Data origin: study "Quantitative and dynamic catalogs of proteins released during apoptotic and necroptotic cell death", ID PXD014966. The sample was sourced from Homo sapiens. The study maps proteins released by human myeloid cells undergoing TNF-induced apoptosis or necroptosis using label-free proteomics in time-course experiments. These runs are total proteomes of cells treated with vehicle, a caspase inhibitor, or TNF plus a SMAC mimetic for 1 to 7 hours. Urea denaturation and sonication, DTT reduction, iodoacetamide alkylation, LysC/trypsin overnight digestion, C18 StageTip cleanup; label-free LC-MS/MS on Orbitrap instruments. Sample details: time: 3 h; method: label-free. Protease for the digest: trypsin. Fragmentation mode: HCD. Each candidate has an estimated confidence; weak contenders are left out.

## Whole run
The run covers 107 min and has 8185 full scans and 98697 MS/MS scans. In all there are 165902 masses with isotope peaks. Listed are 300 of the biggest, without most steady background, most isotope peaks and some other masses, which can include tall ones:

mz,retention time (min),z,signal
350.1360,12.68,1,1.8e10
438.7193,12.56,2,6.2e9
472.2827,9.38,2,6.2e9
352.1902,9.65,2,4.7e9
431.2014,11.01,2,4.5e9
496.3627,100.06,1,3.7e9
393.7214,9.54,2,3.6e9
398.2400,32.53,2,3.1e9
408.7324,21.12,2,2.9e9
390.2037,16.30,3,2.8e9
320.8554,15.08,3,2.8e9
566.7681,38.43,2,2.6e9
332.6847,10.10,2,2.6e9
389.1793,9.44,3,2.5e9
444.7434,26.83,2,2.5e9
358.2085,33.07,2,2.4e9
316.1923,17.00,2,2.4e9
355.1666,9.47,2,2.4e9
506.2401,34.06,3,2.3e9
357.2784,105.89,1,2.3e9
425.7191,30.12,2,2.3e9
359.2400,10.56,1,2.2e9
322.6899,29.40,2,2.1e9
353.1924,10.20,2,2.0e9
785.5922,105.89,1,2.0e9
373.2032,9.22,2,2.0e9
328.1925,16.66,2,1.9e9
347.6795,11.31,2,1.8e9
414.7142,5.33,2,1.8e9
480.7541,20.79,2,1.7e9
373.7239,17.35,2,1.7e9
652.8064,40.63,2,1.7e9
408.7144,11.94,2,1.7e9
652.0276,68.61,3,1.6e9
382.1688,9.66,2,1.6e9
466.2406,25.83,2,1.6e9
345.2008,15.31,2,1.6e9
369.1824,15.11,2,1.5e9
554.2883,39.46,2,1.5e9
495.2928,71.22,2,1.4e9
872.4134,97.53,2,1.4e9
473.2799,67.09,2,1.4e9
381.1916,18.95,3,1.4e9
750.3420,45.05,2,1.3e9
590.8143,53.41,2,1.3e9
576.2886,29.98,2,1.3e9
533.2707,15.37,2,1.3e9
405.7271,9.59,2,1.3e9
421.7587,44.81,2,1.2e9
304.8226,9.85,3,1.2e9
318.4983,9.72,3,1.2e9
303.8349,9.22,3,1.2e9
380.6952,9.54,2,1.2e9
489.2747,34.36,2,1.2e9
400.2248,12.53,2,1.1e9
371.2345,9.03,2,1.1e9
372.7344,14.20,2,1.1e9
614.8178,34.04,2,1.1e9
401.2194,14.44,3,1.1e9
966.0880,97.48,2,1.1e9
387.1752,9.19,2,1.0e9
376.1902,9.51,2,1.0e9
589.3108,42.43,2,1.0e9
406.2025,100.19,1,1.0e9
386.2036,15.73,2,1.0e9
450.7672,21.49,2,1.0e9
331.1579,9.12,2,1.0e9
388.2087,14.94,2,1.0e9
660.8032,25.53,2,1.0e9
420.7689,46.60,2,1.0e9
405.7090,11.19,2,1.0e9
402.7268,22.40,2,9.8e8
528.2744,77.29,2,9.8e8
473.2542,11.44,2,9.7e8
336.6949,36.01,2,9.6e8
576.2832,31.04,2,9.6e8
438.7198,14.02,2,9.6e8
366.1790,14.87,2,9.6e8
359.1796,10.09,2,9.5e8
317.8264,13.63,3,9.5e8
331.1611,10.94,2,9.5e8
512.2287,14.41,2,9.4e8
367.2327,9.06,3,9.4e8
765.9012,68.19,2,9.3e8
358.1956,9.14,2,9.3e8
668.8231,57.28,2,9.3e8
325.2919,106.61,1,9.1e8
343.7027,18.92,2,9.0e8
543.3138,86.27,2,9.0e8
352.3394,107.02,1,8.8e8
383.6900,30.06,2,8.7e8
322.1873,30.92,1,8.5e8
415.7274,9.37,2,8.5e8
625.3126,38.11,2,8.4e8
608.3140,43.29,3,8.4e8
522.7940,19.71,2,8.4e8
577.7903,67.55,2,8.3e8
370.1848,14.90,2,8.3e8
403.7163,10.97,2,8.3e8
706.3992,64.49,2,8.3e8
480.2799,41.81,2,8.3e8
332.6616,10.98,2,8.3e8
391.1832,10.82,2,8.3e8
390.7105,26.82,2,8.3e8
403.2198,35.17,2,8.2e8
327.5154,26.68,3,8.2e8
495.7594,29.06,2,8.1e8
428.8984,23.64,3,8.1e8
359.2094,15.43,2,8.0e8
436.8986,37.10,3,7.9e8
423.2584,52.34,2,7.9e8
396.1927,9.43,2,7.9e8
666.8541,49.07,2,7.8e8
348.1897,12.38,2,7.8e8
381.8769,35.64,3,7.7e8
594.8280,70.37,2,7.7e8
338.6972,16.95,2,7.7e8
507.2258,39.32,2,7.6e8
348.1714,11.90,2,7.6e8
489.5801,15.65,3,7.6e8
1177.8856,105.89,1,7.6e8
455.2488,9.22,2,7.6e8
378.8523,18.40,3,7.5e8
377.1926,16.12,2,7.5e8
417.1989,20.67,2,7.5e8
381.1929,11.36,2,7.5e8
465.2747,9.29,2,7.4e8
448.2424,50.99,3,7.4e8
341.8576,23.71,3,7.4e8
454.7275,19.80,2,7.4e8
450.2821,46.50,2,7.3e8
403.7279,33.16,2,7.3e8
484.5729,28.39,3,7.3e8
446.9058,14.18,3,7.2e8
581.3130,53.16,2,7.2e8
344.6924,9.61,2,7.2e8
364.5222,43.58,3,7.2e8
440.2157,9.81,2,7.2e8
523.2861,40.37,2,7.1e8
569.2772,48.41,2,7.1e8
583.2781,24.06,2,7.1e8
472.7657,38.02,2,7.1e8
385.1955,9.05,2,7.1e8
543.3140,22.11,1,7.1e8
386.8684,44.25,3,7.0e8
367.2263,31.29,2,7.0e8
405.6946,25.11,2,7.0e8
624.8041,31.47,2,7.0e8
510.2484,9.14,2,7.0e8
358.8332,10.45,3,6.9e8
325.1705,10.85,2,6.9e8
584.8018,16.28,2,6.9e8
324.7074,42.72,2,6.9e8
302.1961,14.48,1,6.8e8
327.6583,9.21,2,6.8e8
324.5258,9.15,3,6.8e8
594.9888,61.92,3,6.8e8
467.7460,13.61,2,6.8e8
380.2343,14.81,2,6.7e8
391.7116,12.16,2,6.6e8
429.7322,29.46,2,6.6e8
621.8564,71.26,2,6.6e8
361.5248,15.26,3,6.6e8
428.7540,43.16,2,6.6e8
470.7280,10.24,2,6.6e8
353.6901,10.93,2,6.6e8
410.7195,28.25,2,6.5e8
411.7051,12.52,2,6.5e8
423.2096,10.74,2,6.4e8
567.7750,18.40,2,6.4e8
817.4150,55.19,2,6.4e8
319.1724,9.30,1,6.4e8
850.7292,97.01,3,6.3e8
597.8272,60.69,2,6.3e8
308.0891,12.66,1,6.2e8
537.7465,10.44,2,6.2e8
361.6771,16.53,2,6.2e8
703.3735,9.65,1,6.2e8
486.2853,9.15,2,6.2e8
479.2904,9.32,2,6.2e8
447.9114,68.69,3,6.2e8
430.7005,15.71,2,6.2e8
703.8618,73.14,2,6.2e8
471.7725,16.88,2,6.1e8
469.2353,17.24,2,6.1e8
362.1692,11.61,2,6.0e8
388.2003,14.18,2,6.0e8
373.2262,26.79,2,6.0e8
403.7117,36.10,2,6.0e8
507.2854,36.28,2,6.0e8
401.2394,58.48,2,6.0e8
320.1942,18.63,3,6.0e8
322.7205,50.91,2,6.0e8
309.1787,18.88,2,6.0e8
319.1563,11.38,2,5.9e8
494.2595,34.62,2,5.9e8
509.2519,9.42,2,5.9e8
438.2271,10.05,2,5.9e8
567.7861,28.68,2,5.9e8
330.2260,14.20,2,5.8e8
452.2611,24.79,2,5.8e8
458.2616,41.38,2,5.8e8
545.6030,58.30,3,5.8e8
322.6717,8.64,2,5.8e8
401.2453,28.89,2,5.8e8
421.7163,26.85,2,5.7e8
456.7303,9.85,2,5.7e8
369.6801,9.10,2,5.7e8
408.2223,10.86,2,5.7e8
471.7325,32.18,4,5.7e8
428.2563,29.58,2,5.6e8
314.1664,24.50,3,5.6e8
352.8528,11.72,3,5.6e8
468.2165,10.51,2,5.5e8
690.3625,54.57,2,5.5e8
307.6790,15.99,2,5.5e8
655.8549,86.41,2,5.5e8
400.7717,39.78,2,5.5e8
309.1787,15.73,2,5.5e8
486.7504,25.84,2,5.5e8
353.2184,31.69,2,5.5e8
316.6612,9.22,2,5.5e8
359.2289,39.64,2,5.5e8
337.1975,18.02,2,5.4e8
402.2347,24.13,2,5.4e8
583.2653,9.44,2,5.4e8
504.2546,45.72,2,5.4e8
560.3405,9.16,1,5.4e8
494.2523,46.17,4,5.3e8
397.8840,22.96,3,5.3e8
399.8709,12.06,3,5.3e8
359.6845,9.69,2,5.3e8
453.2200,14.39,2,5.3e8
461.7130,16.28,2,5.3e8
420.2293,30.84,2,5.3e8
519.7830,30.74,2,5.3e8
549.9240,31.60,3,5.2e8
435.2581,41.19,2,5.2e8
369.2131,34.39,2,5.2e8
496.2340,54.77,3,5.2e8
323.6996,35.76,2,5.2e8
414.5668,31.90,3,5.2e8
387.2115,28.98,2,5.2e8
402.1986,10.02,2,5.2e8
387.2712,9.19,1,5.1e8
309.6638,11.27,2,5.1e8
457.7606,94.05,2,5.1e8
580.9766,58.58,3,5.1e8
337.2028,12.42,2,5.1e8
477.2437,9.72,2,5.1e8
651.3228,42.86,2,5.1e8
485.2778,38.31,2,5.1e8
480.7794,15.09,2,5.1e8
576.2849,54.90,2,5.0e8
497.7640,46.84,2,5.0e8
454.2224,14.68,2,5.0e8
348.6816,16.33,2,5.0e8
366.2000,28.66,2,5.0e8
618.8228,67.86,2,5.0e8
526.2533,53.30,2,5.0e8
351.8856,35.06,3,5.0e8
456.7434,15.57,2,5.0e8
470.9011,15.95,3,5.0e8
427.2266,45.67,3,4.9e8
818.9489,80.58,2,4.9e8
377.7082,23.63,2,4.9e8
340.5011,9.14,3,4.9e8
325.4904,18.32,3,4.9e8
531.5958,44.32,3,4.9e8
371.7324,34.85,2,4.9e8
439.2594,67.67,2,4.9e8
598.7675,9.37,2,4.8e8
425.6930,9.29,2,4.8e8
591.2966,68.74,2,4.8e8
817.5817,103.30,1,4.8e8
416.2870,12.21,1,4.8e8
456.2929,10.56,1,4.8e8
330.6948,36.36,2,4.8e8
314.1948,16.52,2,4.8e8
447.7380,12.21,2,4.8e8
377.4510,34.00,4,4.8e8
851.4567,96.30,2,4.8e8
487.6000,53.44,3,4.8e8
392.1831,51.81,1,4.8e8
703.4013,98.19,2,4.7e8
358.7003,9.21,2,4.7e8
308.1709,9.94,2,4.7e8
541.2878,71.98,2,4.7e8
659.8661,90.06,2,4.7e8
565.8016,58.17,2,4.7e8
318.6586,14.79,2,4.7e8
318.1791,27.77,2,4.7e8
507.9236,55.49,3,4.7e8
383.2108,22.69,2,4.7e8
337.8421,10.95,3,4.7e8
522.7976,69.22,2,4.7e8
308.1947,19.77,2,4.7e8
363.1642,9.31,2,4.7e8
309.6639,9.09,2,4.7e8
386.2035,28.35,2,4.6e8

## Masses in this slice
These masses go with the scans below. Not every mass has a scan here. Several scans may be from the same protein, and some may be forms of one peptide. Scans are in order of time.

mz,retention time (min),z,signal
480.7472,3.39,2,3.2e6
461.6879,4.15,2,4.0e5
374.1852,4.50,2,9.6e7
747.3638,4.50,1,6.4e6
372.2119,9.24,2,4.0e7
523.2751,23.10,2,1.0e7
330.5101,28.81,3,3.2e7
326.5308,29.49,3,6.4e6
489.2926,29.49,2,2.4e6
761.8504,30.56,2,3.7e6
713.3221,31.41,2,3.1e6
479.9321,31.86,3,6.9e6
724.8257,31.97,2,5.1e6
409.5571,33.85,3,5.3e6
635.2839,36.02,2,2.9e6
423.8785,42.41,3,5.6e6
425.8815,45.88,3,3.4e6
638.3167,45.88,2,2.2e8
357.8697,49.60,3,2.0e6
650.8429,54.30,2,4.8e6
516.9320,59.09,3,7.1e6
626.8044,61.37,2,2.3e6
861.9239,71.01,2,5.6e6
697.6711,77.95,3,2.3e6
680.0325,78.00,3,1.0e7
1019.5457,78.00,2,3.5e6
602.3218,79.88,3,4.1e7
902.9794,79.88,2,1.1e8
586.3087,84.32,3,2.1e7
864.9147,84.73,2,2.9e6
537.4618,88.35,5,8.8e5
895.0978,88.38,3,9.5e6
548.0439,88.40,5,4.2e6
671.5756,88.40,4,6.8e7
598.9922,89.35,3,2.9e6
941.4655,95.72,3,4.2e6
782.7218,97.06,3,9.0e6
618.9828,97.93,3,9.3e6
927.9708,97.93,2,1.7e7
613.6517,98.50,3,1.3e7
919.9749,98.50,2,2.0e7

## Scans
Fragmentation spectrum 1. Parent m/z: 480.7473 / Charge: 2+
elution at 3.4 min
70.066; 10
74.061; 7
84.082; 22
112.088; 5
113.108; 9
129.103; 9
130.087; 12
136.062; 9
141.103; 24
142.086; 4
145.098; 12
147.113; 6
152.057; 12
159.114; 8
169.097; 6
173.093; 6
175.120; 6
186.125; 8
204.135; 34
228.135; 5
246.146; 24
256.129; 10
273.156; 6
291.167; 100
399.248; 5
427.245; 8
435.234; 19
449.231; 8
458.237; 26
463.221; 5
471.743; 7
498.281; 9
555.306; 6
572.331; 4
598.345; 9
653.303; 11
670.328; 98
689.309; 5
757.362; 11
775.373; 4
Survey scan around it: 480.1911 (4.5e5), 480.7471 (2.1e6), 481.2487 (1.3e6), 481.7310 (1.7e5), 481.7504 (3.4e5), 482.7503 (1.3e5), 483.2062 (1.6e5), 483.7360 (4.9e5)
Fragment matches: nothing assigned
Call: unidentified

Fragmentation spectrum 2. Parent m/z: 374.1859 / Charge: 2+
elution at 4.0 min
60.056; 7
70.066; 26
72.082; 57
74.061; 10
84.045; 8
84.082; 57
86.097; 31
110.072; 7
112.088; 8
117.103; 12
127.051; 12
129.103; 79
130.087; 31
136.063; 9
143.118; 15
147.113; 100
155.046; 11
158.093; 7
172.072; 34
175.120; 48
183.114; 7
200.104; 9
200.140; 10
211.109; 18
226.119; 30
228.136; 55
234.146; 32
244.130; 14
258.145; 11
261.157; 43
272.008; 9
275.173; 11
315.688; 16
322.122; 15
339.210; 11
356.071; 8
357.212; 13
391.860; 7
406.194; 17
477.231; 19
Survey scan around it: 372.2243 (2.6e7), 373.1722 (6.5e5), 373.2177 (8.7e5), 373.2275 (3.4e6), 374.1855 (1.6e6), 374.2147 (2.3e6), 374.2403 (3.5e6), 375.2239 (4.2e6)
Fragment matches: 147.113: y1 | 129.103: y1-H2O | 84.082: K-NH3 immonium | 72.082: V immonium | 228.136: int VAG | 172.072: b2 | 234.146: y2 | 130.087: y1-NH3 | 477.231: y5 | 406.194: y4 | 155.046: b2-NH3
Call: GNVAGDSK
Confidence in the match: very high, 99%

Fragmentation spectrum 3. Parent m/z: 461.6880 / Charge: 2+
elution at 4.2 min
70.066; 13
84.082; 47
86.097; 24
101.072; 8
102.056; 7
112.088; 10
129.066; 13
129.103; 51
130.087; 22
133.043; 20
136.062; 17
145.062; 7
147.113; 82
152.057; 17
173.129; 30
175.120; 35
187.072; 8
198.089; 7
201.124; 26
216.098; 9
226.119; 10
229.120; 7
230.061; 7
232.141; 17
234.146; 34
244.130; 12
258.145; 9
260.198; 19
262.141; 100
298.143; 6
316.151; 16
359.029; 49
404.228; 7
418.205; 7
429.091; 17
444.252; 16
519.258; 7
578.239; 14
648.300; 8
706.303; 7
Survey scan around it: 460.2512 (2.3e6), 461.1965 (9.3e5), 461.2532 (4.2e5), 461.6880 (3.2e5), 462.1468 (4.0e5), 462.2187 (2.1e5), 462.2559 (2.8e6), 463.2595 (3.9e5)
Fragment matches: 175.120: y1 | 133.043: a1 | 112.088: R-NH3 immonium | 101.072: Q immonium | 648.300: y5 | 404.228: y3 | 102.056: E immonium | 519.258: y4
Call: C[+57.0215]NEDQTR
Confidence in the match: high, 90%

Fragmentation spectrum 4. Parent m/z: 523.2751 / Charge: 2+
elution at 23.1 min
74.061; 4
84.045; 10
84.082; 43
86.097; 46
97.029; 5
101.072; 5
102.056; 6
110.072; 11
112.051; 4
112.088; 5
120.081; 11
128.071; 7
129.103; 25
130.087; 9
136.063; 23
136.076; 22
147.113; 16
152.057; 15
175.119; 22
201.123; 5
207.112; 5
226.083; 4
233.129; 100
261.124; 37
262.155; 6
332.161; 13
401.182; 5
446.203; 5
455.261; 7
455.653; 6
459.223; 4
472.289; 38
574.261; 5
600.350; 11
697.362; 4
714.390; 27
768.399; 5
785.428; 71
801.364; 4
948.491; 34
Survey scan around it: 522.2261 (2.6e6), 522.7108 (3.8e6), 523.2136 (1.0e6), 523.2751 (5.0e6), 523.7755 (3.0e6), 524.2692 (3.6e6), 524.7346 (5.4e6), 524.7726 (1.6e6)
Fragment matches: 233.129: a2 | 785.428: y7 | 472.289: y4 | 261.124: b2 | 948.491: y8 | 714.390: y6 | 136.076: Y immonium | 175.119: y1 | 332.161: b3 | 600.350: y5 | 84.045: Q-NH3 immonium | 455.261: y4-NH3 | 101.072: Q immonium | 768.399: y7-NH3 | 446.203: b4 | 574.261: b5 | 201.123: int TV | 112.088: R-NH3 immonium | 74.061: T immonium | 697.362: y6-NH3
Call: PYANQPTVR
Confidence in the match: very high, 99%

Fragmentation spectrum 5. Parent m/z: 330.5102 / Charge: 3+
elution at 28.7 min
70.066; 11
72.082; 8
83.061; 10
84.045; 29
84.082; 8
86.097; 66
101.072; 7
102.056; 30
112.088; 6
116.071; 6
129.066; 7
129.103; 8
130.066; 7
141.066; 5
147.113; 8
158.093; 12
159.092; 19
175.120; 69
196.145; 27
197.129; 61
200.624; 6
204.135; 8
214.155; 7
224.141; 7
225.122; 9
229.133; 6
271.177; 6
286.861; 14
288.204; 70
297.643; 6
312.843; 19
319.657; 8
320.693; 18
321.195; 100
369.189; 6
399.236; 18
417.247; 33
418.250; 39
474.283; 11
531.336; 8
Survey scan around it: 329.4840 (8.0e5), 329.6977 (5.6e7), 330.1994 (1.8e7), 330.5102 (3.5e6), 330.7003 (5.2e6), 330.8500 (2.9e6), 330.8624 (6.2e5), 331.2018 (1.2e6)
Fragment matches: 288.204: y2 | 175.120: y1 | 86.097: L/I immonium | 102.056: a1 | 84.045: E-H2O immonium | 159.092: W immonium | 158.093: y1-NH3 | 474.283: y3 | 369.189: b3-H2O | 229.133: y3-NH3++ | 112.088: R-NH3 immonium | 271.177: y2-NH3
Call: ERTEWIR
Confidence in the match: high, 90%

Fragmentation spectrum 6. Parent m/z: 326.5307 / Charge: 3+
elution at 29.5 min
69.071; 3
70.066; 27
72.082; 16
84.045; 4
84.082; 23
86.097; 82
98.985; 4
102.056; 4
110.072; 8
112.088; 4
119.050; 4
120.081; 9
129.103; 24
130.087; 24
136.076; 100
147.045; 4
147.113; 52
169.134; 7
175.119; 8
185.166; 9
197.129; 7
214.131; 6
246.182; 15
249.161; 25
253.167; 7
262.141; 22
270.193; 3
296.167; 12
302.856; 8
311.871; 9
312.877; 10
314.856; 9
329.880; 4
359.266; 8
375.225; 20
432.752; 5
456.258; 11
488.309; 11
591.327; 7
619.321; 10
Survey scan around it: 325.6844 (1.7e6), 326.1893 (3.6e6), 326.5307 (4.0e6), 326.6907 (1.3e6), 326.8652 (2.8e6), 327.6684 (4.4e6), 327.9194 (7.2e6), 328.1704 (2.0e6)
Fragment matches: 136.076: Y immonium | 86.097: L/I immonium | 147.113: y1 | 130.087: y1-NH3 | 129.103: y1-H2O | 84.082: K-NH3 immonium | 72.082: V immonium | 246.182: y2 | 456.258: b4 | 619.321: b5 | 359.266: y3 | 253.167: b2-NH3 | 591.327: a5 | 432.752: y7++ | 112.088: R-NH3 immonium | 84.045: E-H2O immonium | 102.056: E immonium | 270.193: b2
Call: IREGYLVK
Confidence in the match: very high, 99%

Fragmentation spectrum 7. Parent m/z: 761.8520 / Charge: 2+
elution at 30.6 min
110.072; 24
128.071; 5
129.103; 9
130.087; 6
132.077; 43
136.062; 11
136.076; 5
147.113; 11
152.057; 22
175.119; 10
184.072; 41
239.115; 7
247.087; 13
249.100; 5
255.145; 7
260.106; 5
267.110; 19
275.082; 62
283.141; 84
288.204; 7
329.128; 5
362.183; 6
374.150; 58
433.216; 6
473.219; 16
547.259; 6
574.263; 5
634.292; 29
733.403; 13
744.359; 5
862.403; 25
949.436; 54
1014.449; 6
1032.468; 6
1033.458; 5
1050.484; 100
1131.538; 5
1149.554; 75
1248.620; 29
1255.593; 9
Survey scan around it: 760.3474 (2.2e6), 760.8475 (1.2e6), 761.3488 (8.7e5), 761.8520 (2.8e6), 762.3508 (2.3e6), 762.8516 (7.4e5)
Fragment matches: 1050.484: y10 | 1149.554: y11 | 275.082: b2 | 374.150: b3 | 949.436: y9 | 1248.620: y12 | 634.292: y6 | 862.403: y8 | 473.219: b4 | 247.087: a2 | 175.119: y1 | 547.259: y5 | 1032.468: y10-H2O | 433.216: y4 | 260.106: int C[+57.0215]V | 574.263: b5 | 1131.538: y11-H2O | 1033.458: y10-NH3
Call: [+57.0215]-GC[+57.0215]VVTSVESNSNGR
Confidence in the match: high, 90%

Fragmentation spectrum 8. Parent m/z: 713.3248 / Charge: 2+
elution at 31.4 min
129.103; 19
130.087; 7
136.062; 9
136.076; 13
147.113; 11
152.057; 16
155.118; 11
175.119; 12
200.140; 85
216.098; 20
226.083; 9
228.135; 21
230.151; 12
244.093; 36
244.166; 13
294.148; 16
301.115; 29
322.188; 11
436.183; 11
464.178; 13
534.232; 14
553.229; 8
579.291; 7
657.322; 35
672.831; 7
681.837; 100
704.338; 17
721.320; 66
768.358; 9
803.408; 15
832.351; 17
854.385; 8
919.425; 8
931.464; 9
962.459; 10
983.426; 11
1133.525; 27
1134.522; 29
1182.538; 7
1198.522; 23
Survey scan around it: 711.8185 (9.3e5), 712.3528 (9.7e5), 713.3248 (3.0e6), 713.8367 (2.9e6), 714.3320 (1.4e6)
Fragment matches: 721.320: y7 | 244.093: b2 | 657.322: y7-CH4SO | 301.115: b3 | 216.098: a2 | 129.103: y1-H2O | 832.351: y8-NH3 | 464.178: b4 | 136.076: Y immonium | 147.113: y1 | 436.183: a4 | 962.459: y9 | 226.083: b2-H2O | 553.229: y5 | 130.087: y1-NH3 | 1182.538: y11
Call: NEGYLQPAGDM[+15.9949]SK
Confidence in the match: high, 90%

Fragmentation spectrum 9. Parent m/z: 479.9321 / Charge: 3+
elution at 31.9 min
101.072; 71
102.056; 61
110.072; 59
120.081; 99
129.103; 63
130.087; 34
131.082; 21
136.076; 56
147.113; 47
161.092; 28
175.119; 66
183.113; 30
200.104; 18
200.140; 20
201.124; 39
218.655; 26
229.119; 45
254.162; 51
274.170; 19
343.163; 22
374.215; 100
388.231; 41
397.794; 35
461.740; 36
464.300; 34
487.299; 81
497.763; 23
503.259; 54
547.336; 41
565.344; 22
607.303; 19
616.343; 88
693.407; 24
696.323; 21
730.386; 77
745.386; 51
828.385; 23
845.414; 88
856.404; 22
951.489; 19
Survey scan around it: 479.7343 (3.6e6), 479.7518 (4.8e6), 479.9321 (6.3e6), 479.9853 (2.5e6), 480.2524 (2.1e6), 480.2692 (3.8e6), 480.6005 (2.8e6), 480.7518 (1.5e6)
Fragment matches: 374.215: y3 | 616.343: y5 | 487.299: y4 | 101.072: Q immonium | 175.119: y1 | 102.056: E immonium | 745.386: y6 | 254.162: b2 | 547.336: b5-H2O | 464.300: b4 | 693.407: b6 | 565.344: b5 | 951.489: b8 | 274.170: b5-H2O++
Call: PRPLTQEEIAQR
Confidence in the match: very high, 99%

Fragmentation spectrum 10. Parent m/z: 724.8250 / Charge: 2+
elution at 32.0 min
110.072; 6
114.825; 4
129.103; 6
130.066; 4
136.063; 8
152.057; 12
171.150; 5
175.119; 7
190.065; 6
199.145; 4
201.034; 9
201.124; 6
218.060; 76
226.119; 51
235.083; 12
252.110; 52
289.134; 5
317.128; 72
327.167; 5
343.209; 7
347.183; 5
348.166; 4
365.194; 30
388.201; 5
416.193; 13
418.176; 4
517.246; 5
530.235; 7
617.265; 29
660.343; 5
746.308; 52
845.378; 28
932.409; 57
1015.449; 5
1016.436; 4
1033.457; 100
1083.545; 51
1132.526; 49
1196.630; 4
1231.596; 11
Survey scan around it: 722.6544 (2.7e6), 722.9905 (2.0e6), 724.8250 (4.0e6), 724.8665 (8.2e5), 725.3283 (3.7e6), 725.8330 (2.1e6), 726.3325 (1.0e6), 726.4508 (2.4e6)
Fragment matches: 1033.457: b10 | 218.060: b2 | 317.128: b3 | 932.409: y9 | 746.308: y7 | 1132.526: y11 | 617.265: y6 | 845.378: y8 | 416.193: b4 | 1231.596: y12 | 175.119: y1 | 530.235: y5 | 190.065: a2 | 201.124: int VT | 289.134: a3 | 388.201: a4 | 1015.449: b10-H2O | 171.150: int VV-CO | 517.246: b5 | 1016.436: b10-NH3 | 199.145: int VV
Call: GC[+57.0215]VVTSVESNSN[-17.0265]GR
Confidence in the match: low, 45%
Close rivals: GC[+57.0215]VVTSVESN[-17.0265]SNGR [very low, 25%]
Positional isomers that this scan does not fully resolve.

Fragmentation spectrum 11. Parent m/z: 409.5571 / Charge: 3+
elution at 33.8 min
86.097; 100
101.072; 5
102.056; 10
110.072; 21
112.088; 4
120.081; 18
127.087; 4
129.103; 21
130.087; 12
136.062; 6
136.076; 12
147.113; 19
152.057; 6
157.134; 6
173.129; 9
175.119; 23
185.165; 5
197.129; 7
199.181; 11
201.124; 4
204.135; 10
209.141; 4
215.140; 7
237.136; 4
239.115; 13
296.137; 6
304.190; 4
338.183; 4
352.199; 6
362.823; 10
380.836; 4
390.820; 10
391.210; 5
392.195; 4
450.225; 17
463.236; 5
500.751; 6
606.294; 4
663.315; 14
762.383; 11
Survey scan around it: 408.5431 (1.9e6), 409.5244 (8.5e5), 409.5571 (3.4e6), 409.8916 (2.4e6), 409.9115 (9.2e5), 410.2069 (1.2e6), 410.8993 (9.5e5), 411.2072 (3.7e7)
Fragment matches: 86.097: L/I immonium | 110.072: H immonium | 129.103: y1-H2O | 147.113: y1 | 450.225: y8++ | 663.315: y6 | 239.115: int TH | 130.087: y1-NH3 | 762.383: y7 | 199.181: a2 | 204.135: y2 | 102.056: E immonium | 197.129: int LT-H2O | 215.140: int LT | 352.199: int LTH | 500.751: y9++ | 463.236: y4 | 101.072: Q immonium | 209.141: int HV-CO | 237.136: int HV | 338.183: int THV
Call: ILTHVAEMQGK
Confidence in the match: very high, 99%

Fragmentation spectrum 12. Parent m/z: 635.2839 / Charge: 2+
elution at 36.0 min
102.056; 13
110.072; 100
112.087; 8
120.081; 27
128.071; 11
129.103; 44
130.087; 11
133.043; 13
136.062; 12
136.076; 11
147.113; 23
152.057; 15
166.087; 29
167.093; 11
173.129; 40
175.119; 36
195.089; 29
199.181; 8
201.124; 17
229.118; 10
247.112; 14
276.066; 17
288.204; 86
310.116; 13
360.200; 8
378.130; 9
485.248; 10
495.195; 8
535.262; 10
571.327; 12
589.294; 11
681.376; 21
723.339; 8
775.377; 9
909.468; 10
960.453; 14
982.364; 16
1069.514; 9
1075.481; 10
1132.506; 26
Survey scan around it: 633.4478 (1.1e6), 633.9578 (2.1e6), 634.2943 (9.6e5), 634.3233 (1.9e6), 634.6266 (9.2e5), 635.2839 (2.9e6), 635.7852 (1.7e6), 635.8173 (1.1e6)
Fragment matches: 110.072: H immonium | 288.204: y2 | 175.119: y1 | 195.089: b2 | 1132.506: y10 | 201.124: int DL-CO | 982.364: b9 | 960.453: y8 | 102.056: E immonium | 310.116: b3 | 167.093: a2 | 589.294: y5 | 1075.481: y9 | 229.118: int DL | 775.377: y6 | 495.195: b5 | 112.087: R-NH3 immonium
Call: HGDANWGEDLR
Confidence in the match: very high, 99%

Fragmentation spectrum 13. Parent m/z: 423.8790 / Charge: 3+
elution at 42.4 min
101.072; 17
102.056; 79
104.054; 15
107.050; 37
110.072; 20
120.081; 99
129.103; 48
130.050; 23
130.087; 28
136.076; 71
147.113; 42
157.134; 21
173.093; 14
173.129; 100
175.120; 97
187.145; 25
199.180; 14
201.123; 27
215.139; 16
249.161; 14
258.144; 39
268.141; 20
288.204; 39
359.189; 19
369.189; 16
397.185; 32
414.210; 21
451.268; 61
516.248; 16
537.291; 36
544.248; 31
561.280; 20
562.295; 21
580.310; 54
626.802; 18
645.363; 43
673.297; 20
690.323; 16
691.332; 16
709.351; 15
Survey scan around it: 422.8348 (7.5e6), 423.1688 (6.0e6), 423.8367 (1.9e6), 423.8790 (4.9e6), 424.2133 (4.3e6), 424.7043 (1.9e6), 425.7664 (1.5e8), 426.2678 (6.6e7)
Fragment matches: 120.081: F immonium | 175.120: y1 | 102.056: E immonium | 136.076: Y immonium | 451.268: y3 | 580.310: y4 | 288.204: y2 | 397.185: b3-NH3 | 544.248: b4-NH3 | 562.295: y4-H2O | 414.210: b3 | 561.280: b4 | 673.297: b5-NH3 | 268.141: b2-NH3 | 101.072: a1 | 690.323: b5 | 709.351: y5
Call: QREFEEYIR
Confidence in the match: very high, 99%

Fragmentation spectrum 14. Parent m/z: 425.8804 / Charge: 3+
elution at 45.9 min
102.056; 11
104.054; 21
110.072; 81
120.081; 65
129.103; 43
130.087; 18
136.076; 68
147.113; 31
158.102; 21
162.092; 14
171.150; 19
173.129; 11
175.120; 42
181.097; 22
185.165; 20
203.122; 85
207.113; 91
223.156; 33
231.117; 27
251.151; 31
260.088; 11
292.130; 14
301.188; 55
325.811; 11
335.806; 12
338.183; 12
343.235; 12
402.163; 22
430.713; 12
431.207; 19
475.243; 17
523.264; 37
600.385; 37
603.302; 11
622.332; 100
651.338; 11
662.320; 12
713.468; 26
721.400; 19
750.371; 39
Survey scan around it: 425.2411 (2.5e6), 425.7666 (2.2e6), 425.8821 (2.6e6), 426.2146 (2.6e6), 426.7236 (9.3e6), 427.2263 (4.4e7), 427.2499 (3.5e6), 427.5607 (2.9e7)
Fragment matches: 301.188: y3 | 129.103: y1-H2O | 147.113: y1 | 402.163: b5 | 104.054: M immonium | 130.087: y1-NH3 | 662.320: y6 | 260.088: b3
Call: SGDAAIVDM[+15.9949]VPGK
Confidence in the match: high, 85%

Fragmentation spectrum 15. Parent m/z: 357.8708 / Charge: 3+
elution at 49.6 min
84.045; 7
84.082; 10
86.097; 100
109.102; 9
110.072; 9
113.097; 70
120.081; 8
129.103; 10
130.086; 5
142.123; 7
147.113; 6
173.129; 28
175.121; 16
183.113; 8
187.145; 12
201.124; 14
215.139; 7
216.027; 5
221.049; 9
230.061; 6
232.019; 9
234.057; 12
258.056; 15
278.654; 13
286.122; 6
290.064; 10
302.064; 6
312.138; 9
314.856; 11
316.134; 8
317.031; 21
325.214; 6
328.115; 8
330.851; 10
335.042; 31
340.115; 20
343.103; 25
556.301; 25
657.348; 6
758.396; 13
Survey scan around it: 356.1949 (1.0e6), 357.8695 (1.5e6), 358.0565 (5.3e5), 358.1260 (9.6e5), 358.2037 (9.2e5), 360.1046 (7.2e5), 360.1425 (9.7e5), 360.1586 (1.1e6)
Fragment matches: 86.097: L/I immonium | 556.301: y4 | 175.121: y1 | 758.396: y6 | 278.654: y4++ | 187.145: a2 | 110.072: H immonium | 120.081: F immonium | 215.139: b2 | 657.348: y5
Call: LTVTTPFHR
Confidence in the match: very high, 99%

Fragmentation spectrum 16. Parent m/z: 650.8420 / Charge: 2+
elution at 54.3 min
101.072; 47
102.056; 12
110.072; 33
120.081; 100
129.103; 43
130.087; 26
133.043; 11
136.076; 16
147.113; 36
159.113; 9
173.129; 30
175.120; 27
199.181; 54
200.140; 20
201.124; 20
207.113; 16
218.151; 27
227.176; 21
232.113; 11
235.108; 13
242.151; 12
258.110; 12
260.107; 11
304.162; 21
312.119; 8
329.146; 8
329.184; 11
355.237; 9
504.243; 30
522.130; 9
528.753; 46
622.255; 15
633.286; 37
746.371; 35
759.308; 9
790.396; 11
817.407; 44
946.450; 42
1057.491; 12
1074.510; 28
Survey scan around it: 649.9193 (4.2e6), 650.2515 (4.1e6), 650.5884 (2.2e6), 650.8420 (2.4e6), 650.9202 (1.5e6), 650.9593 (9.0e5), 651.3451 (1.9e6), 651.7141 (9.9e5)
Fragment matches: 199.181: a2 | 101.072: Q immonium | 528.753: y9-H2O++ | 817.407: y7 | 946.450: y8 | 633.286: y5 | 746.371: y6 | 504.243: y4 | 1074.510: y9 | 175.120: y1 | 227.176: b2 | 304.162: y2 | 102.056: E immonium | 1057.491: y9-NH3 | 258.110: int QE | 242.151: int LQ | 355.237: b3 | 329.146: int QEA
Call: LLQEALEAEER
Confidence in the match: very high, 99%

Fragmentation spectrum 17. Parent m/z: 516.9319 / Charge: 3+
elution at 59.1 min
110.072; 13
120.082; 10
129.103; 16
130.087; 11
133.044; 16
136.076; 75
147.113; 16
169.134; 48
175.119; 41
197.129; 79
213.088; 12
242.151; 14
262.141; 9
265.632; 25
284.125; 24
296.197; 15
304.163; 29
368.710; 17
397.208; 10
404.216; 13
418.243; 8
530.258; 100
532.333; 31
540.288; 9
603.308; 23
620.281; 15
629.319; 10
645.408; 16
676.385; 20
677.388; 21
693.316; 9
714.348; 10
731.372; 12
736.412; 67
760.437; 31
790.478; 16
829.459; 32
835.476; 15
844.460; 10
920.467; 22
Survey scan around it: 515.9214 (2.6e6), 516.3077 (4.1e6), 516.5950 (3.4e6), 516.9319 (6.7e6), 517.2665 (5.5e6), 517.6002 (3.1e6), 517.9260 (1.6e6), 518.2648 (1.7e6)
Fragment matches: 530.258: y4 | 136.076: Y immonium | 175.119: y1 | 760.437: b6 | 304.163: y2 | 265.632: y4++ | 920.467: b7 | 133.044: C(cam) immonium | 645.408: b5
Call: RYLVLDC[+57.0215]VPEER
Confidence in the match: very high, 99%

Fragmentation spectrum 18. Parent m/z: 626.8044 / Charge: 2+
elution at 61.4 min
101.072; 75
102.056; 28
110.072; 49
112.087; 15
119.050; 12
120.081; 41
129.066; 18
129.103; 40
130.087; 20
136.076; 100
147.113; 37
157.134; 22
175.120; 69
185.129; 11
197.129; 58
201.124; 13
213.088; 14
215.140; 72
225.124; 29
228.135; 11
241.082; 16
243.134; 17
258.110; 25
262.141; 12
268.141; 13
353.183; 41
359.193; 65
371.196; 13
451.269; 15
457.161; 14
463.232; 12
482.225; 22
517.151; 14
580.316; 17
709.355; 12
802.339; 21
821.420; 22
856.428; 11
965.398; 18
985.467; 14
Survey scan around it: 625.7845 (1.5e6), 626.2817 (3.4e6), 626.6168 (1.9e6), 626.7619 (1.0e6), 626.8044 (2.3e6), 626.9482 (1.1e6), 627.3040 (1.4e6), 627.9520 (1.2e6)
Compared with scan 13, the neutral mass is about 17.02 Da lighter. Shared peaks include that scan's y1, y3, y4 and y5.
Fragment matches: 136.076: Y immonium | 101.072: Q immonium | 175.120: y1 | 120.081: F immonium | 102.056: E immonium | 802.339: b6 | 965.398: b7 | 580.316: y4 | 112.087: R-NH3 immonium | 451.269: y3 | 985.467: y7 | 268.141: b2 | 709.355: y5 | 856.428: y6
Call: [-17.0265]-QREFEEYIR
Confidence in the match: very high, 99%

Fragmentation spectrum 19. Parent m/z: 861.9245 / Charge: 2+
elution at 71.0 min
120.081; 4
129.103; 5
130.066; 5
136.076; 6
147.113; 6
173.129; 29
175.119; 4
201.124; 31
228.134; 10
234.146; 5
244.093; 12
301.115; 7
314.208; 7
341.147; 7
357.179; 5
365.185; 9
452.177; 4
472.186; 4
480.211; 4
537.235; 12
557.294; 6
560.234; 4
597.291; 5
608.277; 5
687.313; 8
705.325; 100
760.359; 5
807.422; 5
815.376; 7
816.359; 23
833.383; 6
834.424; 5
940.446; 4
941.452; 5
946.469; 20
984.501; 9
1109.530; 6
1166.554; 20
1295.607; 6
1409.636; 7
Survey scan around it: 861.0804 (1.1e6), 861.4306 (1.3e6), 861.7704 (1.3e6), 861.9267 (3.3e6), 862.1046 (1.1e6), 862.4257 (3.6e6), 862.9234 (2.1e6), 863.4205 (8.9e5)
Fragment matches: 705.325: y7 | 201.124: b2 | 173.129: a2 | 816.359: y8-NH3 | 1166.554: y11 | 946.469: y9 | 537.235: y5 | 244.093: int NE | 228.134: int LN | 365.185: y3 | 687.313: y7-H2O | 341.147: int PAGD | 314.208: b3 | 1409.636: y13 | 815.376: y8-H2O | 301.115: int NEG | 1109.530: y10 | 136.076: Y immonium | 1295.607: y12 | 833.383: y8 | 147.113: y1 | 557.294: b5 | 234.146: y2 | 129.103: y1-H2O | 597.291: b6-NH3 | 357.179: int LNE | 608.277: y6 | 760.359: b7-NH3 | 472.186: int PAGDM | 480.211: y4
Call: SLLNEGYLQPAGDMSK
Confidence in the match: very high, 99%

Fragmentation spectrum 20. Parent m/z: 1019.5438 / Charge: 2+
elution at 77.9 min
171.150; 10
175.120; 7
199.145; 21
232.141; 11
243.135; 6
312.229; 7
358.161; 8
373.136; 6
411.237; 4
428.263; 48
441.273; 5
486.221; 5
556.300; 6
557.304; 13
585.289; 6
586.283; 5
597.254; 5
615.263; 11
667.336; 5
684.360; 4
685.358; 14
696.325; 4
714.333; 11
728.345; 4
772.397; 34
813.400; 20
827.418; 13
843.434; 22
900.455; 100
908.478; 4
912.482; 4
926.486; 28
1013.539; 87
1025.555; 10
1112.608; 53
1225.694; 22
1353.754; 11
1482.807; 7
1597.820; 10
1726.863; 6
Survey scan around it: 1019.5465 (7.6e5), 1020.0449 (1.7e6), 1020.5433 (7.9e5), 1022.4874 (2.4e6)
Fragment matches: 900.455: y9 | 1013.539: y10 | 1112.608: y11 | 428.263: y4 | 772.397: y7 | 926.486: b8 | 1225.694: y12 | 843.434: y8 | 199.145: b2 | 813.400: b7 | 685.358: y6 | 557.304: y5 | 1353.754: y13 | 232.141: y2 | 171.150: a2 | 1025.555: b9 | 1597.820: y15 | 358.161: int IED | 312.229: b3 | 1482.807: y14 | 175.120: y1 | 243.135: int IE | 373.136: int DEQ | 556.300: b5 | 1726.863: y16 | 486.221: int DEQL | 441.273: b4 | 667.336: b6-H2O | 411.237: y4-NH3 | 908.478: b8-H2O
Call: VVIEDEQLVLGASQEPVGR
Confidence in the match: very high, 99%

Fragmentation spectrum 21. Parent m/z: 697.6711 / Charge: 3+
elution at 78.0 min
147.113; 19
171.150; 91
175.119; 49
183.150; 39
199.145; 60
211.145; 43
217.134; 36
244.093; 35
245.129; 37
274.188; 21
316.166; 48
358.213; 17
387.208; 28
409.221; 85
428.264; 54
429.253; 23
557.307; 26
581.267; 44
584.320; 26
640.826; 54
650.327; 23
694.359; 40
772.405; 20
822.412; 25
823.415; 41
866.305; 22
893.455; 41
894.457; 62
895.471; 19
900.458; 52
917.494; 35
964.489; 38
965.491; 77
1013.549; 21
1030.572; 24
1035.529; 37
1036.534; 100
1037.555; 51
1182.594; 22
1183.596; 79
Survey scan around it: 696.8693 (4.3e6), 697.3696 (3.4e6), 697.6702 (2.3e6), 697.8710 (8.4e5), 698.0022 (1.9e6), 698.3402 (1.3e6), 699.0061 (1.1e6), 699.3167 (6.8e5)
Fragment matches: 171.150: a2 | 199.145: b2 | 428.264: y4 | 900.458: y9 | 175.119: y1 | 557.307: y5 | 866.305: b7 | 1013.549: y10 | 772.405: y7
Call: VVIEDEQLVLGASQEPVGR, carrying an iron(III) ion in place of three protons (+52.911 Da) at an undetermined site
Confidence in the match: low, 40%

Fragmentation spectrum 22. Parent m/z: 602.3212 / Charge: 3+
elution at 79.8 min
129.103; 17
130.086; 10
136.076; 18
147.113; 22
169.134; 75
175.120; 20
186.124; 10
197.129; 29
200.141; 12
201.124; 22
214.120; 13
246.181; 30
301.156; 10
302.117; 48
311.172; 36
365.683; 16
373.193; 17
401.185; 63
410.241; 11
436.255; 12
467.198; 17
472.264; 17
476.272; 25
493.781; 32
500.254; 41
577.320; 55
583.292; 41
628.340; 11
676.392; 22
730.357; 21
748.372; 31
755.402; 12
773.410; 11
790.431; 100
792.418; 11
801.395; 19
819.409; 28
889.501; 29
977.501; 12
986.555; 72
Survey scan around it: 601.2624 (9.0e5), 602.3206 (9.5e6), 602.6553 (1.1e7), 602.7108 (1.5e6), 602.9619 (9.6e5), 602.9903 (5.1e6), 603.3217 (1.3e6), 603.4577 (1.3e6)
Fragment matches: 790.431: y7 | 169.134: int PV-CO | 986.555: y9 | 401.185: b4 | 577.320: y5 | 302.117: b3 | 500.254: b5 | 583.292: b6-H2O | 311.172: int PVN | 493.781: y9++ | 748.372: b7 | 246.181: y2 | 889.501: y8 | 197.129: int PV | 819.409: b8 | 476.272: y4 | 201.124: int VT | 676.392: y6 | 147.113: y1 | 730.357: b7-H2O | 801.395: b8-H2O | 373.193: a4 | 129.103: y1-H2O | 214.120: int VN | 436.255: b5-CH4SO | 773.410: y7-NH3 | 410.241: int PVNV | 130.086: y1-NH3 | 186.124: int VN-CO
Call: PGM[+15.9949]VVTFAPVNVTTEVK
Confidence in the match: high, 90%
Close rivals: P[+15.9949]GMVVTFAPVNVTTEVK [very low, 10%]
Positional isomers that this scan does not fully resolve.

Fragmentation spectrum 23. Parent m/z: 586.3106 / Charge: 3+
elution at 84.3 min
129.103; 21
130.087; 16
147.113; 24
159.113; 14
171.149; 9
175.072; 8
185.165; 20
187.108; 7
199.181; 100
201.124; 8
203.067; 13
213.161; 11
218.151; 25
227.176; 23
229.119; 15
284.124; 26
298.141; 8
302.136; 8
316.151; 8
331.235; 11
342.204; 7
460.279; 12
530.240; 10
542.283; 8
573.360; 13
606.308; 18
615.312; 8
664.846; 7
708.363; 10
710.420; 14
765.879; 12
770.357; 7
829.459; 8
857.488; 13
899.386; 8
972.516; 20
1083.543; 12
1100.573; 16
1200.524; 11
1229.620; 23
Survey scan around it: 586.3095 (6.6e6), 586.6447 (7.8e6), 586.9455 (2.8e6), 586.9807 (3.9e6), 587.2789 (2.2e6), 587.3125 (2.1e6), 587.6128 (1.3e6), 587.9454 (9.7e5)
Fragment matches: 199.181: a2 | 284.124: int DSV-H2O | 218.151: y2 | 147.113: y1 | 1229.620: y10 | 227.176: b2 | 129.103: y1-H2O | 972.516: y8 | 606.308: y10-H2O++ | 1100.573: y9 | 130.087: y1-NH3 | 229.119: int LD | 159.113: int SV-CO | 710.420: y6 | 203.067: int DS | 857.488: y7 | 573.360: y5 | 765.879: y13++ | 1083.543: y9-NH3 | 460.279: y4 | 331.235: y3 | 708.363: y12++ | 302.136: int DSV | 175.072: int DS-CO | 615.312: y10++ | 201.124: y2-NH3 | 298.141: int LDS-H2O | 316.151: int LDS | 542.283: y9-NH3++ | 664.846: y11++ | 342.204: b3 | 187.108: int SV
Call: LLDSVEQDFHLEIAK
Confidence in the match: very high, 99%

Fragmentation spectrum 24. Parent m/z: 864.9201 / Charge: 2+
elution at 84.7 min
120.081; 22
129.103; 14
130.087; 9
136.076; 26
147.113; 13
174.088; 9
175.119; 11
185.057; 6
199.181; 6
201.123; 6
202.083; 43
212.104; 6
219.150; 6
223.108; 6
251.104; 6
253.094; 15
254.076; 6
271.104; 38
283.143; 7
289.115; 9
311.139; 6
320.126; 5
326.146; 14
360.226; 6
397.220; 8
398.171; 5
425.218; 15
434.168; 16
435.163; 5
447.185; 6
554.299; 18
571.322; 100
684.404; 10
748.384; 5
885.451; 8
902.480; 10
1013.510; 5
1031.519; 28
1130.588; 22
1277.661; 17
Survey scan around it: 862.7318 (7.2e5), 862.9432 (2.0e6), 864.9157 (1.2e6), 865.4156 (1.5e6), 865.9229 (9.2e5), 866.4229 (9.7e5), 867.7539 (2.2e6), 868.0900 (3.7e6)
Fragment matches: nothing assigned
Call: no reliable match

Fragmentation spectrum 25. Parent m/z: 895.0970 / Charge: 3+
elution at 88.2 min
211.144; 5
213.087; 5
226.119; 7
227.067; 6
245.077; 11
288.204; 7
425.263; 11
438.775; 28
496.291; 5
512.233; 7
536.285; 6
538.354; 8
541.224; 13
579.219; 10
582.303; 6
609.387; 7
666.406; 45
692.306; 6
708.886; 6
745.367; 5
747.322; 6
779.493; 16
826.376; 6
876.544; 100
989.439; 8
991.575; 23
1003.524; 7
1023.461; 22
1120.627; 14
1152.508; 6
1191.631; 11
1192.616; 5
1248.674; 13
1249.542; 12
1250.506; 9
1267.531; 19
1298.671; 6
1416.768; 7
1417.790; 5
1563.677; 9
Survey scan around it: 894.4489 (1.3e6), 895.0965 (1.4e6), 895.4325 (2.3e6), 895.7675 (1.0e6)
Fragment matches: 876.544: y8 | 666.406: y6 | 438.775: y8++ | 991.575: y9 | 1267.531: b10 | 779.493: y7 | 1120.627: y10 | 541.224: int PAGAED | 1248.674: y12 | 425.263: y3 | 245.077: b2 | 579.219: int HYYD | 1563.677: b14 | 989.439: b8 | 538.354: y4 | 1416.768: y14 | 288.204: y2 | 226.119: int PAG | 609.387: y5 | 826.376: b7 | 708.886: y14++ | 1152.508: b9 | 227.067: b2-H2O | 582.303: int PAYLH | 211.144: int PL | 745.367: int PAYLHY | 496.291: y9++ | 213.087: int DP
Call: EDPAYLHYYDPAGAEDPLGAIHLR
Confidence in the match: very high, 99%

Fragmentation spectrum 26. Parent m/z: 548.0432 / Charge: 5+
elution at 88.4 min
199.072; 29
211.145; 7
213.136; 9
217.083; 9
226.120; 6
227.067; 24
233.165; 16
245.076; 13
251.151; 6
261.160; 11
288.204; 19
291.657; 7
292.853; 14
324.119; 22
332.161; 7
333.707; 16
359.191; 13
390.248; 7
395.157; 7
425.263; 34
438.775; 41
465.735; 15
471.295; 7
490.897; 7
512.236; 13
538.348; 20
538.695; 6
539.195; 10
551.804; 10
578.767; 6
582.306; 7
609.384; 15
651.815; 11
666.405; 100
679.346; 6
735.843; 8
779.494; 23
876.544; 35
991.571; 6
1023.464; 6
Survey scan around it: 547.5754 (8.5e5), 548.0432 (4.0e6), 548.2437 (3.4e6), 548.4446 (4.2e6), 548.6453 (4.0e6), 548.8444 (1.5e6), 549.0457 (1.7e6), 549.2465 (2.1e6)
Fragment matches: 666.405: y6 | 438.775: y8++ | 876.544: y8 | 425.263: y3 | 227.067: b2-H2O | 779.494: y7 | 324.119: b3-H2O | 538.348: y4 | 288.204: y2 | 333.707: y6++ | 609.384: y5 | 292.853: y8+++ | 245.076: b2 | 551.804: y10-H2O++ | 213.136: y3++ | 217.083: a2 | 582.306: int PAYLH | 211.145: int PL | 395.157: b4-H2O | 390.248: y7++ | 332.161: int PAY | 226.120: int PAG | 991.571: y9 | 251.151: int LH
Call: EDPAYLHYYDPAGAEDPLGAIHLR + an iron(III) ion in place of three protons (+52.911 Da) (site open)
Confidence in the match: low, 40%

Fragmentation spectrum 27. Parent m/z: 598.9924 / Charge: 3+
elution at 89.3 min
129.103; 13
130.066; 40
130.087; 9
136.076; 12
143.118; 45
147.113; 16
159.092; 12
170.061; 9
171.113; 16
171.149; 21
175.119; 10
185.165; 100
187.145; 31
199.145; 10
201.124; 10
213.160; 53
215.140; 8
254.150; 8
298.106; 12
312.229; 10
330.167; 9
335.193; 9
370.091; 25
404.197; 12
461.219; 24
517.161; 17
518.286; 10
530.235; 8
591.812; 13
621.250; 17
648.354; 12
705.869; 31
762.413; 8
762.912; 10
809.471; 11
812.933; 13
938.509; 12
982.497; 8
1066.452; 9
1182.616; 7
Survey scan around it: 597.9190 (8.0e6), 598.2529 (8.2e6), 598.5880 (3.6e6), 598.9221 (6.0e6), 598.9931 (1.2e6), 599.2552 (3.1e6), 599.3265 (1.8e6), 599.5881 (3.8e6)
Fragment matches: 143.118: a2 | 705.869: y11++ | 171.113: b2 | 147.113: y1 | 812.933: y13++ | 591.812: y9++ | 129.103: y1-H2O | 648.354: y10++ | 159.092: y3-H2O++ | 762.912: y12++ 13C | 330.167: int TID | 335.193: y3 | 130.087: y1-NH3 | 982.497: y7 | 254.150: b3-H2O | 762.413: y12++ | 1182.616: y9
Call: GITIDISLWKFE[+57.0215]TSK
Confidence in the match: low, 40%
Close rivals: GITIDISLWK[+57.0215]FETSK [very low, 30%]
Positional isomers that this scan does not fully resolve.

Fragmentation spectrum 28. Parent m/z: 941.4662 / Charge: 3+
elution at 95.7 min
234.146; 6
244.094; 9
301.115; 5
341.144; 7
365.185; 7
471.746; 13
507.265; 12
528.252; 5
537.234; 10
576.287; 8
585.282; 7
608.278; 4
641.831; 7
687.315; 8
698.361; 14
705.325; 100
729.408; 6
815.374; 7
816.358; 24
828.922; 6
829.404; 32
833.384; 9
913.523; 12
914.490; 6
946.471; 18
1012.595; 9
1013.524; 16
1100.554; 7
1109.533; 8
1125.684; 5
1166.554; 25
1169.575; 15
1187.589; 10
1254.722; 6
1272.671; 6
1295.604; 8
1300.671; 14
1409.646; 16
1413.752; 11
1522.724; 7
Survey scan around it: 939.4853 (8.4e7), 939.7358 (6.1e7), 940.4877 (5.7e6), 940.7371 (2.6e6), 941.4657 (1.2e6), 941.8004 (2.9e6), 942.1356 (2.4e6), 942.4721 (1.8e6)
Compared with scan 19, the neutral mass is about 1099.54 Da heavier. Recurring here: scan 19's y6, y7, y8, y9, y10, y11, y12 and y13. Shifted by that mass: that scan's b2 to 1300.671 (b12 here), b3 to 1413.752 (b13 here).
Fragment matches: 705.325: y7 | 829.404: b7 | 1166.554: y11 | 816.358: y8-NH3 | 946.471: y9 | 1013.524: b9 | 1409.646: y13 | 1169.575: b11-H2O | 1300.671: b12 | 698.361: b6 | 471.746: b8++ | 507.265: b9++ | 1413.752: b13 | 537.234: y5 | 1187.589: b11 | 833.384: y8 | 244.094: int NE | 1295.604: y12 | 687.315: y7-H2O | 1109.533: y10 | 365.185: y3 | 1522.724: y14 | 1100.554: b10 | 585.282: b5 | 815.374: y8-H2O | 641.831: b12-H2O++ | 341.144: int PAGD | 828.922: b15++ | 234.146: y2 | 1272.671: a12 | 528.252: b4 | 301.115: int NEG | 608.278: y6
Call: NRQEGLMIASSLLNEGYLQPAGDMSK
Confidence in the match: very high, 99%

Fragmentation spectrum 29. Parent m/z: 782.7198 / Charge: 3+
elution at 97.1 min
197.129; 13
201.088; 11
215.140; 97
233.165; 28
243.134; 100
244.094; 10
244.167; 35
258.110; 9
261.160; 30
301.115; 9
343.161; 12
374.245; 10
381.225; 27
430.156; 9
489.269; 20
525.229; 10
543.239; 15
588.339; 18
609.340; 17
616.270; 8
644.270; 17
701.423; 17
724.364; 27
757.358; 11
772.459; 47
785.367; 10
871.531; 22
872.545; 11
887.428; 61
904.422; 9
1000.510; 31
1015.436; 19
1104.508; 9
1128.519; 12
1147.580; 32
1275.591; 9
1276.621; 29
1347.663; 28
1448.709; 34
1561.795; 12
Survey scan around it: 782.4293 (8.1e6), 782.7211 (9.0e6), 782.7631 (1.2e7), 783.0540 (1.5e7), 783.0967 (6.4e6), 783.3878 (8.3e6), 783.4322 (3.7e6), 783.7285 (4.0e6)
Fragment matches: 243.134: b2 | 215.140: a2 | 887.428: y7 | 244.167: y2 | 1448.709: y12 | 1147.580: y9 | 1000.510: y8 | 261.160: int FL | 1276.621: y10 | 1347.663: y11 | 233.165: int FL-CO | 724.364: y6 | 381.225: y3 | 609.340: y5 | 343.161: int IGDG | 1561.795: y13 | 201.088: int AE | 785.367: b8 | 244.094: int DGA | 301.115: int GDGA | 258.110: int GAE
Call: IEIGDGAELTAEFLYDEVHPK
Confidence in the match: very high, 99%

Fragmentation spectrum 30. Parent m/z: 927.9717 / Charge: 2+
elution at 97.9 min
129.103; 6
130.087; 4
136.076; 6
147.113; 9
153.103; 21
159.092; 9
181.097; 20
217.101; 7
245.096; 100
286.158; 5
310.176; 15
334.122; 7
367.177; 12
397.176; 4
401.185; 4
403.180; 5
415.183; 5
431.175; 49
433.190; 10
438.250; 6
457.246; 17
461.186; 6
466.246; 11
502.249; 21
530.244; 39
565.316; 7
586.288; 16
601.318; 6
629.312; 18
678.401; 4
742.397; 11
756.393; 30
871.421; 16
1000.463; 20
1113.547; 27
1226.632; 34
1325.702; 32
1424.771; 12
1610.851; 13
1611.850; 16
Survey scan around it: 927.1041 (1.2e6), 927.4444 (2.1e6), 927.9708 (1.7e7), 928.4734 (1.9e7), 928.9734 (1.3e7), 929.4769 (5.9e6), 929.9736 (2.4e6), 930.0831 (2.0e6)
Fragment matches: 245.096: b2 | 431.175: b3 | 530.244: b4 | 1226.632: y10 | 1325.702: y11 | 756.393: y6 | 1113.547: y9 | 502.249: a4 | 1000.463: y8 | 181.097: b2-CH4SO | 629.312: b5 | 457.246: y3 | 586.288: y4 | 1611.850: y13 13C | 871.421: y7 | 310.176: y2 | 1610.851: y13 | 367.177: b3-CH4SO | 1424.771: y12 | 466.246: b4-CH4SO | 742.397: b6 | 433.190: int M[+15.9949]WV | 159.092: W immonium | 147.113: y1 | 565.316: b5-CH4SO | 334.122: int M[+15.9949]W | 217.101: a2 | 136.076: Y immonium | 601.318: a5 | 129.103: y1-H2O | 415.183: int LEDG | 403.180: a3 | 130.087: y1-NH3 | 678.401: b6-CH4SO
Call: PM[+15.9949]WVVLLEDGIEFYK
Confidence in the match: very high, 99%

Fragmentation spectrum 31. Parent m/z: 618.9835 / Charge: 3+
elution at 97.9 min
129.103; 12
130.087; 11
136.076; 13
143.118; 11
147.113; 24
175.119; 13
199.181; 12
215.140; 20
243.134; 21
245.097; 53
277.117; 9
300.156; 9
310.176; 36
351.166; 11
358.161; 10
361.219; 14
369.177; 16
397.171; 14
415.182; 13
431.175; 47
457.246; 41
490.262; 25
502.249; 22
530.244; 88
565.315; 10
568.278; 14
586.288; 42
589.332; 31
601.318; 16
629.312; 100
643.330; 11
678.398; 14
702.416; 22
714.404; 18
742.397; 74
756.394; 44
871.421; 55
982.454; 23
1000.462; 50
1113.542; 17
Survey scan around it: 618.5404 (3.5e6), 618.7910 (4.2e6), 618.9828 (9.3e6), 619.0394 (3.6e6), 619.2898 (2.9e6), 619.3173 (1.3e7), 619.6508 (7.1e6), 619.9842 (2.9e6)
The same neutral mass as scan 30, in a different charge state and at about the same time. The peaks in common include that scan's y1, y2, y3, y4, y6, y7, y8 and y9.
Fragment matches: 629.312: b5 | 530.244: b4 | 742.397: b6 | 871.421: y7 | 245.097: b2 | 1000.462: y8 | 431.175: b3 | 756.394: y6 | 586.288: y4 | 457.246: y3 | 310.176: y2 | 147.113: y1 | 982.454: y8-H2O | 502.249: a4 | 243.134: int LE | 215.140: int LE-CO | 714.404: a6 | 1113.542: y9 | 601.318: a5 | 678.398: b6-CH4SO | 568.278: y4-H2O | 415.182: int LEDG | 136.076: Y immonium | 129.103: y1-H2O | 130.087: y1-NH3 | 565.315: b5-CH4SO | 358.161: int LED | 300.156: int GIE | 277.117: int EF
Call: PM[+15.9949]WVVLLEDGIEFYK
Confidence in the match: very high, 98%

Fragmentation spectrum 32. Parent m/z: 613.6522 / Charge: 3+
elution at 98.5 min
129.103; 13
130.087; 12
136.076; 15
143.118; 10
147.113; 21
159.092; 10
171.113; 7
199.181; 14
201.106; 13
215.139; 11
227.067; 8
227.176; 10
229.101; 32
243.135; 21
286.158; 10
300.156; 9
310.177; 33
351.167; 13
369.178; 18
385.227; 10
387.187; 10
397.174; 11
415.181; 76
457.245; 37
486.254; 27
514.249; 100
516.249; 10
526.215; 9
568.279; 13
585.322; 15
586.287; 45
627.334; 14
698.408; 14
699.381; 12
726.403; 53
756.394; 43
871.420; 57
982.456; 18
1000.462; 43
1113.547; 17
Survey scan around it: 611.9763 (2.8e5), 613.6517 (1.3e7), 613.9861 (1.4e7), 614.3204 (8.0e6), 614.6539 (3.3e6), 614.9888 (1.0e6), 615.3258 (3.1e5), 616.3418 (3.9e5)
Compared with scan 31, the neutral mass is about 15.99 Da lighter. Recurring here: scan 31's y1, y2, y3, y4, y6, y7, y8 and y9. Shifted by that mass: scan 31's b2 to 229.101, b3 to 415.181, b4 to 514.249, b6 to 726.403.
Fragment matches: 514.249: b4 | 415.181: b3 | 871.420: y7 | 726.403: b6 | 586.287: y4 | 1000.462: y8 | 756.394: y6 | 457.245: y3 | 310.177: y2 | 229.101: b2 | 486.254: a4 | 243.135: int LE | 147.113: y1 | 982.456: y8-H2O | 1113.547: y9 | 136.076: Y immonium | 698.408: a6 | 199.181: int LL-CO | 201.106: a2 | 129.103: y1-H2O | 568.279: y4-H2O | 130.087: y1-NH3 | 397.174: b3-H2O | 215.139: int LE-CO | 159.092: W immonium | 286.158: int WV | 227.176: int LL | 143.118: int GI-CO | 385.227: int WVV | 387.187: a3 | 300.156: int GIE | 171.113: int GI
Call: PMWVVLLEDGIEFYK
Confidence in the match: very high, 98%

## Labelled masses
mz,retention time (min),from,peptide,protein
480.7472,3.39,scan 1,unassigned,-
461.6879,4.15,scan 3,C[+57.0215]NEDQTR,POLR2C
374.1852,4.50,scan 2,GNVAGDSK,EEF1A1 (or a close relative)
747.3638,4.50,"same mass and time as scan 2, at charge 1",GNVAGDSK,EEF1A1 (or a close relative)
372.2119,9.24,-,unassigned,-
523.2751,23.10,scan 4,PYANQPTVR,POLR2C
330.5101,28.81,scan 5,ERTEWIR,PLEK
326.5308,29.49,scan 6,IREGYLVK,PLEK
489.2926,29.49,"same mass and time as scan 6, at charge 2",IREGYLVK,PLEK
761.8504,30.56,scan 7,[+57.0215]-GC[+57.0215]VVTSVESNSNGR,PLEK
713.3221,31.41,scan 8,NEGYLQPAGDM[+15.9949]SK,PLEK
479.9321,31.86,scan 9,PRPLTQEEIAQR,EFL1
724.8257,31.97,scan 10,GC[+57.0215]VVTSVESNSN[-17.0265]GR (only a guess),"PLEK, if the peptide is right"
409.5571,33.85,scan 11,ILTHVAEMQGK,SUN2
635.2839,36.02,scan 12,HGDANWGEDLR,SUN2
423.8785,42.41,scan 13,QREFEEYIR,TCERG1
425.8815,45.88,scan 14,SGDAAIVDM[+15.9949]VPGK,EEF1A1 (or a close relative)
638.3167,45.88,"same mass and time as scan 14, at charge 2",SGDAAIVDM[+15.9949]VPGK,EEF1A1 (or a close relative)
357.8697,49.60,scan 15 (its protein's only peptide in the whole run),LTVTTPFHR,MYB (rests on one peptide)
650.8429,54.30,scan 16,LLQEALEAEER,PDLIM2
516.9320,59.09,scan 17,RYLVLDC[+57.0215]VPEER,TCERG1
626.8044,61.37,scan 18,[-17.0265]-QREFEEYIR,TCERG1
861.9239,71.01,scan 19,SLLNEGYLQPAGDMSK,PLEK
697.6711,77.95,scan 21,"VVIEDEQLVLGASQEPVGR and an iron(III) ion in place of three protons (+52.911 Da), position not fixed by the fragments (only a guess)","TWF2, if the peptide is right"
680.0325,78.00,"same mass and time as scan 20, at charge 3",VVIEDEQLVLGASQEPVGR,TWF2
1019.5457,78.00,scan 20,VVIEDEQLVLGASQEPVGR,TWF2
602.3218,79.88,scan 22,PGM[+15.9949]VVTFAPVNVTTEVK (site uncertain),EEF1A1 (or a close relative)
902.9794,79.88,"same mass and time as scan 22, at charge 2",PGM[+15.9949]VVTFAPVNVTTEVK (site uncertain),EEF1A1 (or a close relative)
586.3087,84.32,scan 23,LLDSVEQDFHLEIAK,TWF2
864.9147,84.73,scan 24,unassigned,-
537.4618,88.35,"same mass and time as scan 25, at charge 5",EDPAYLHYYDPAGAEDPLGAIHLR,PLEK
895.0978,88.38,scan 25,EDPAYLHYYDPAGAEDPLGAIHLR,PLEK
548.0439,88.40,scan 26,EDPAYLHYYDPAGAEDPLGAIHLR with an iron(III) ion in place of three protons (+52.911 Da) (unlocalised) (only a guess),"PLEK, if the peptide is right"
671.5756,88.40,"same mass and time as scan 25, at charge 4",EDPAYLHYYDPAGAEDPLGAIHLR,PLEK
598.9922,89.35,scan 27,GITIDISLWKFE[+57.0215]TSK (only a guess),"EEF1A1 (or a close relative), if the peptide is right"
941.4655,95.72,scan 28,NRQEGLMIASSLLNEGYLQPAGDMSK,PLEK
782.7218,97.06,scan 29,IEIGDGAELTAEFLYDEVHPK,TWF2
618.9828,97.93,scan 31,PM[+15.9949]WVVLLEDGIEFYK,PLEK
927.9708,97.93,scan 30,PM[+15.9949]WVVLLEDGIEFYK,PLEK
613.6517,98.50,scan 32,PMWVVLLEDGIEFYK,PLEK
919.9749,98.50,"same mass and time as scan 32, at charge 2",PMWVVLLEDGIEFYK,PLEK

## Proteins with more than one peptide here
- Scans 2, 14 and 22: 3 peptides of Elongation factor 1-alpha 1 (EEF1A1, P68104). These scans cover residues 274-290, 323-330 and 396-408 of its 462 residues. Each could also come from a close relative. Scan 27 may belong here too.
- Scans 3 and 4: 2 peptides of DNA-directed RNA polymerase II subunit RPB3 (POLR2C, P19387). These scans cover residues 2-10 and 107-113 of its 275 residues.
- Scans 5, 6, 7, 8, 19, 25, 28, 30, 31 and 32: 8 peptides of Pleckstrin (PLEK, P08567). These scans cover residues 6-13, 23-37, 173-198, 270-307 and 334-340 of its 350 residues. Scans 10 and 26 may belong here too.
- Scans 11 and 12: 2 peptides of SUN domain-containing protein 2 (SUN2, Q9UH99). These scans cover residues 90-100 and 492-502 of its 717 residues.
- Scans 13, 17 and 18: 2 peptides of Transcription elongation regulator 1 (TCERG1, O14776). These scans cover residues 1001-1009 and 1056-1067 of its 1098 residues.
- Scans 20, 23 and 29: 3 peptides of Twinfilin-2 (TWF2, Q6IBS0). These scans cover residues 30-48, 279-293 and 295-315 of its 349 residues. Scan 21 may belong here too.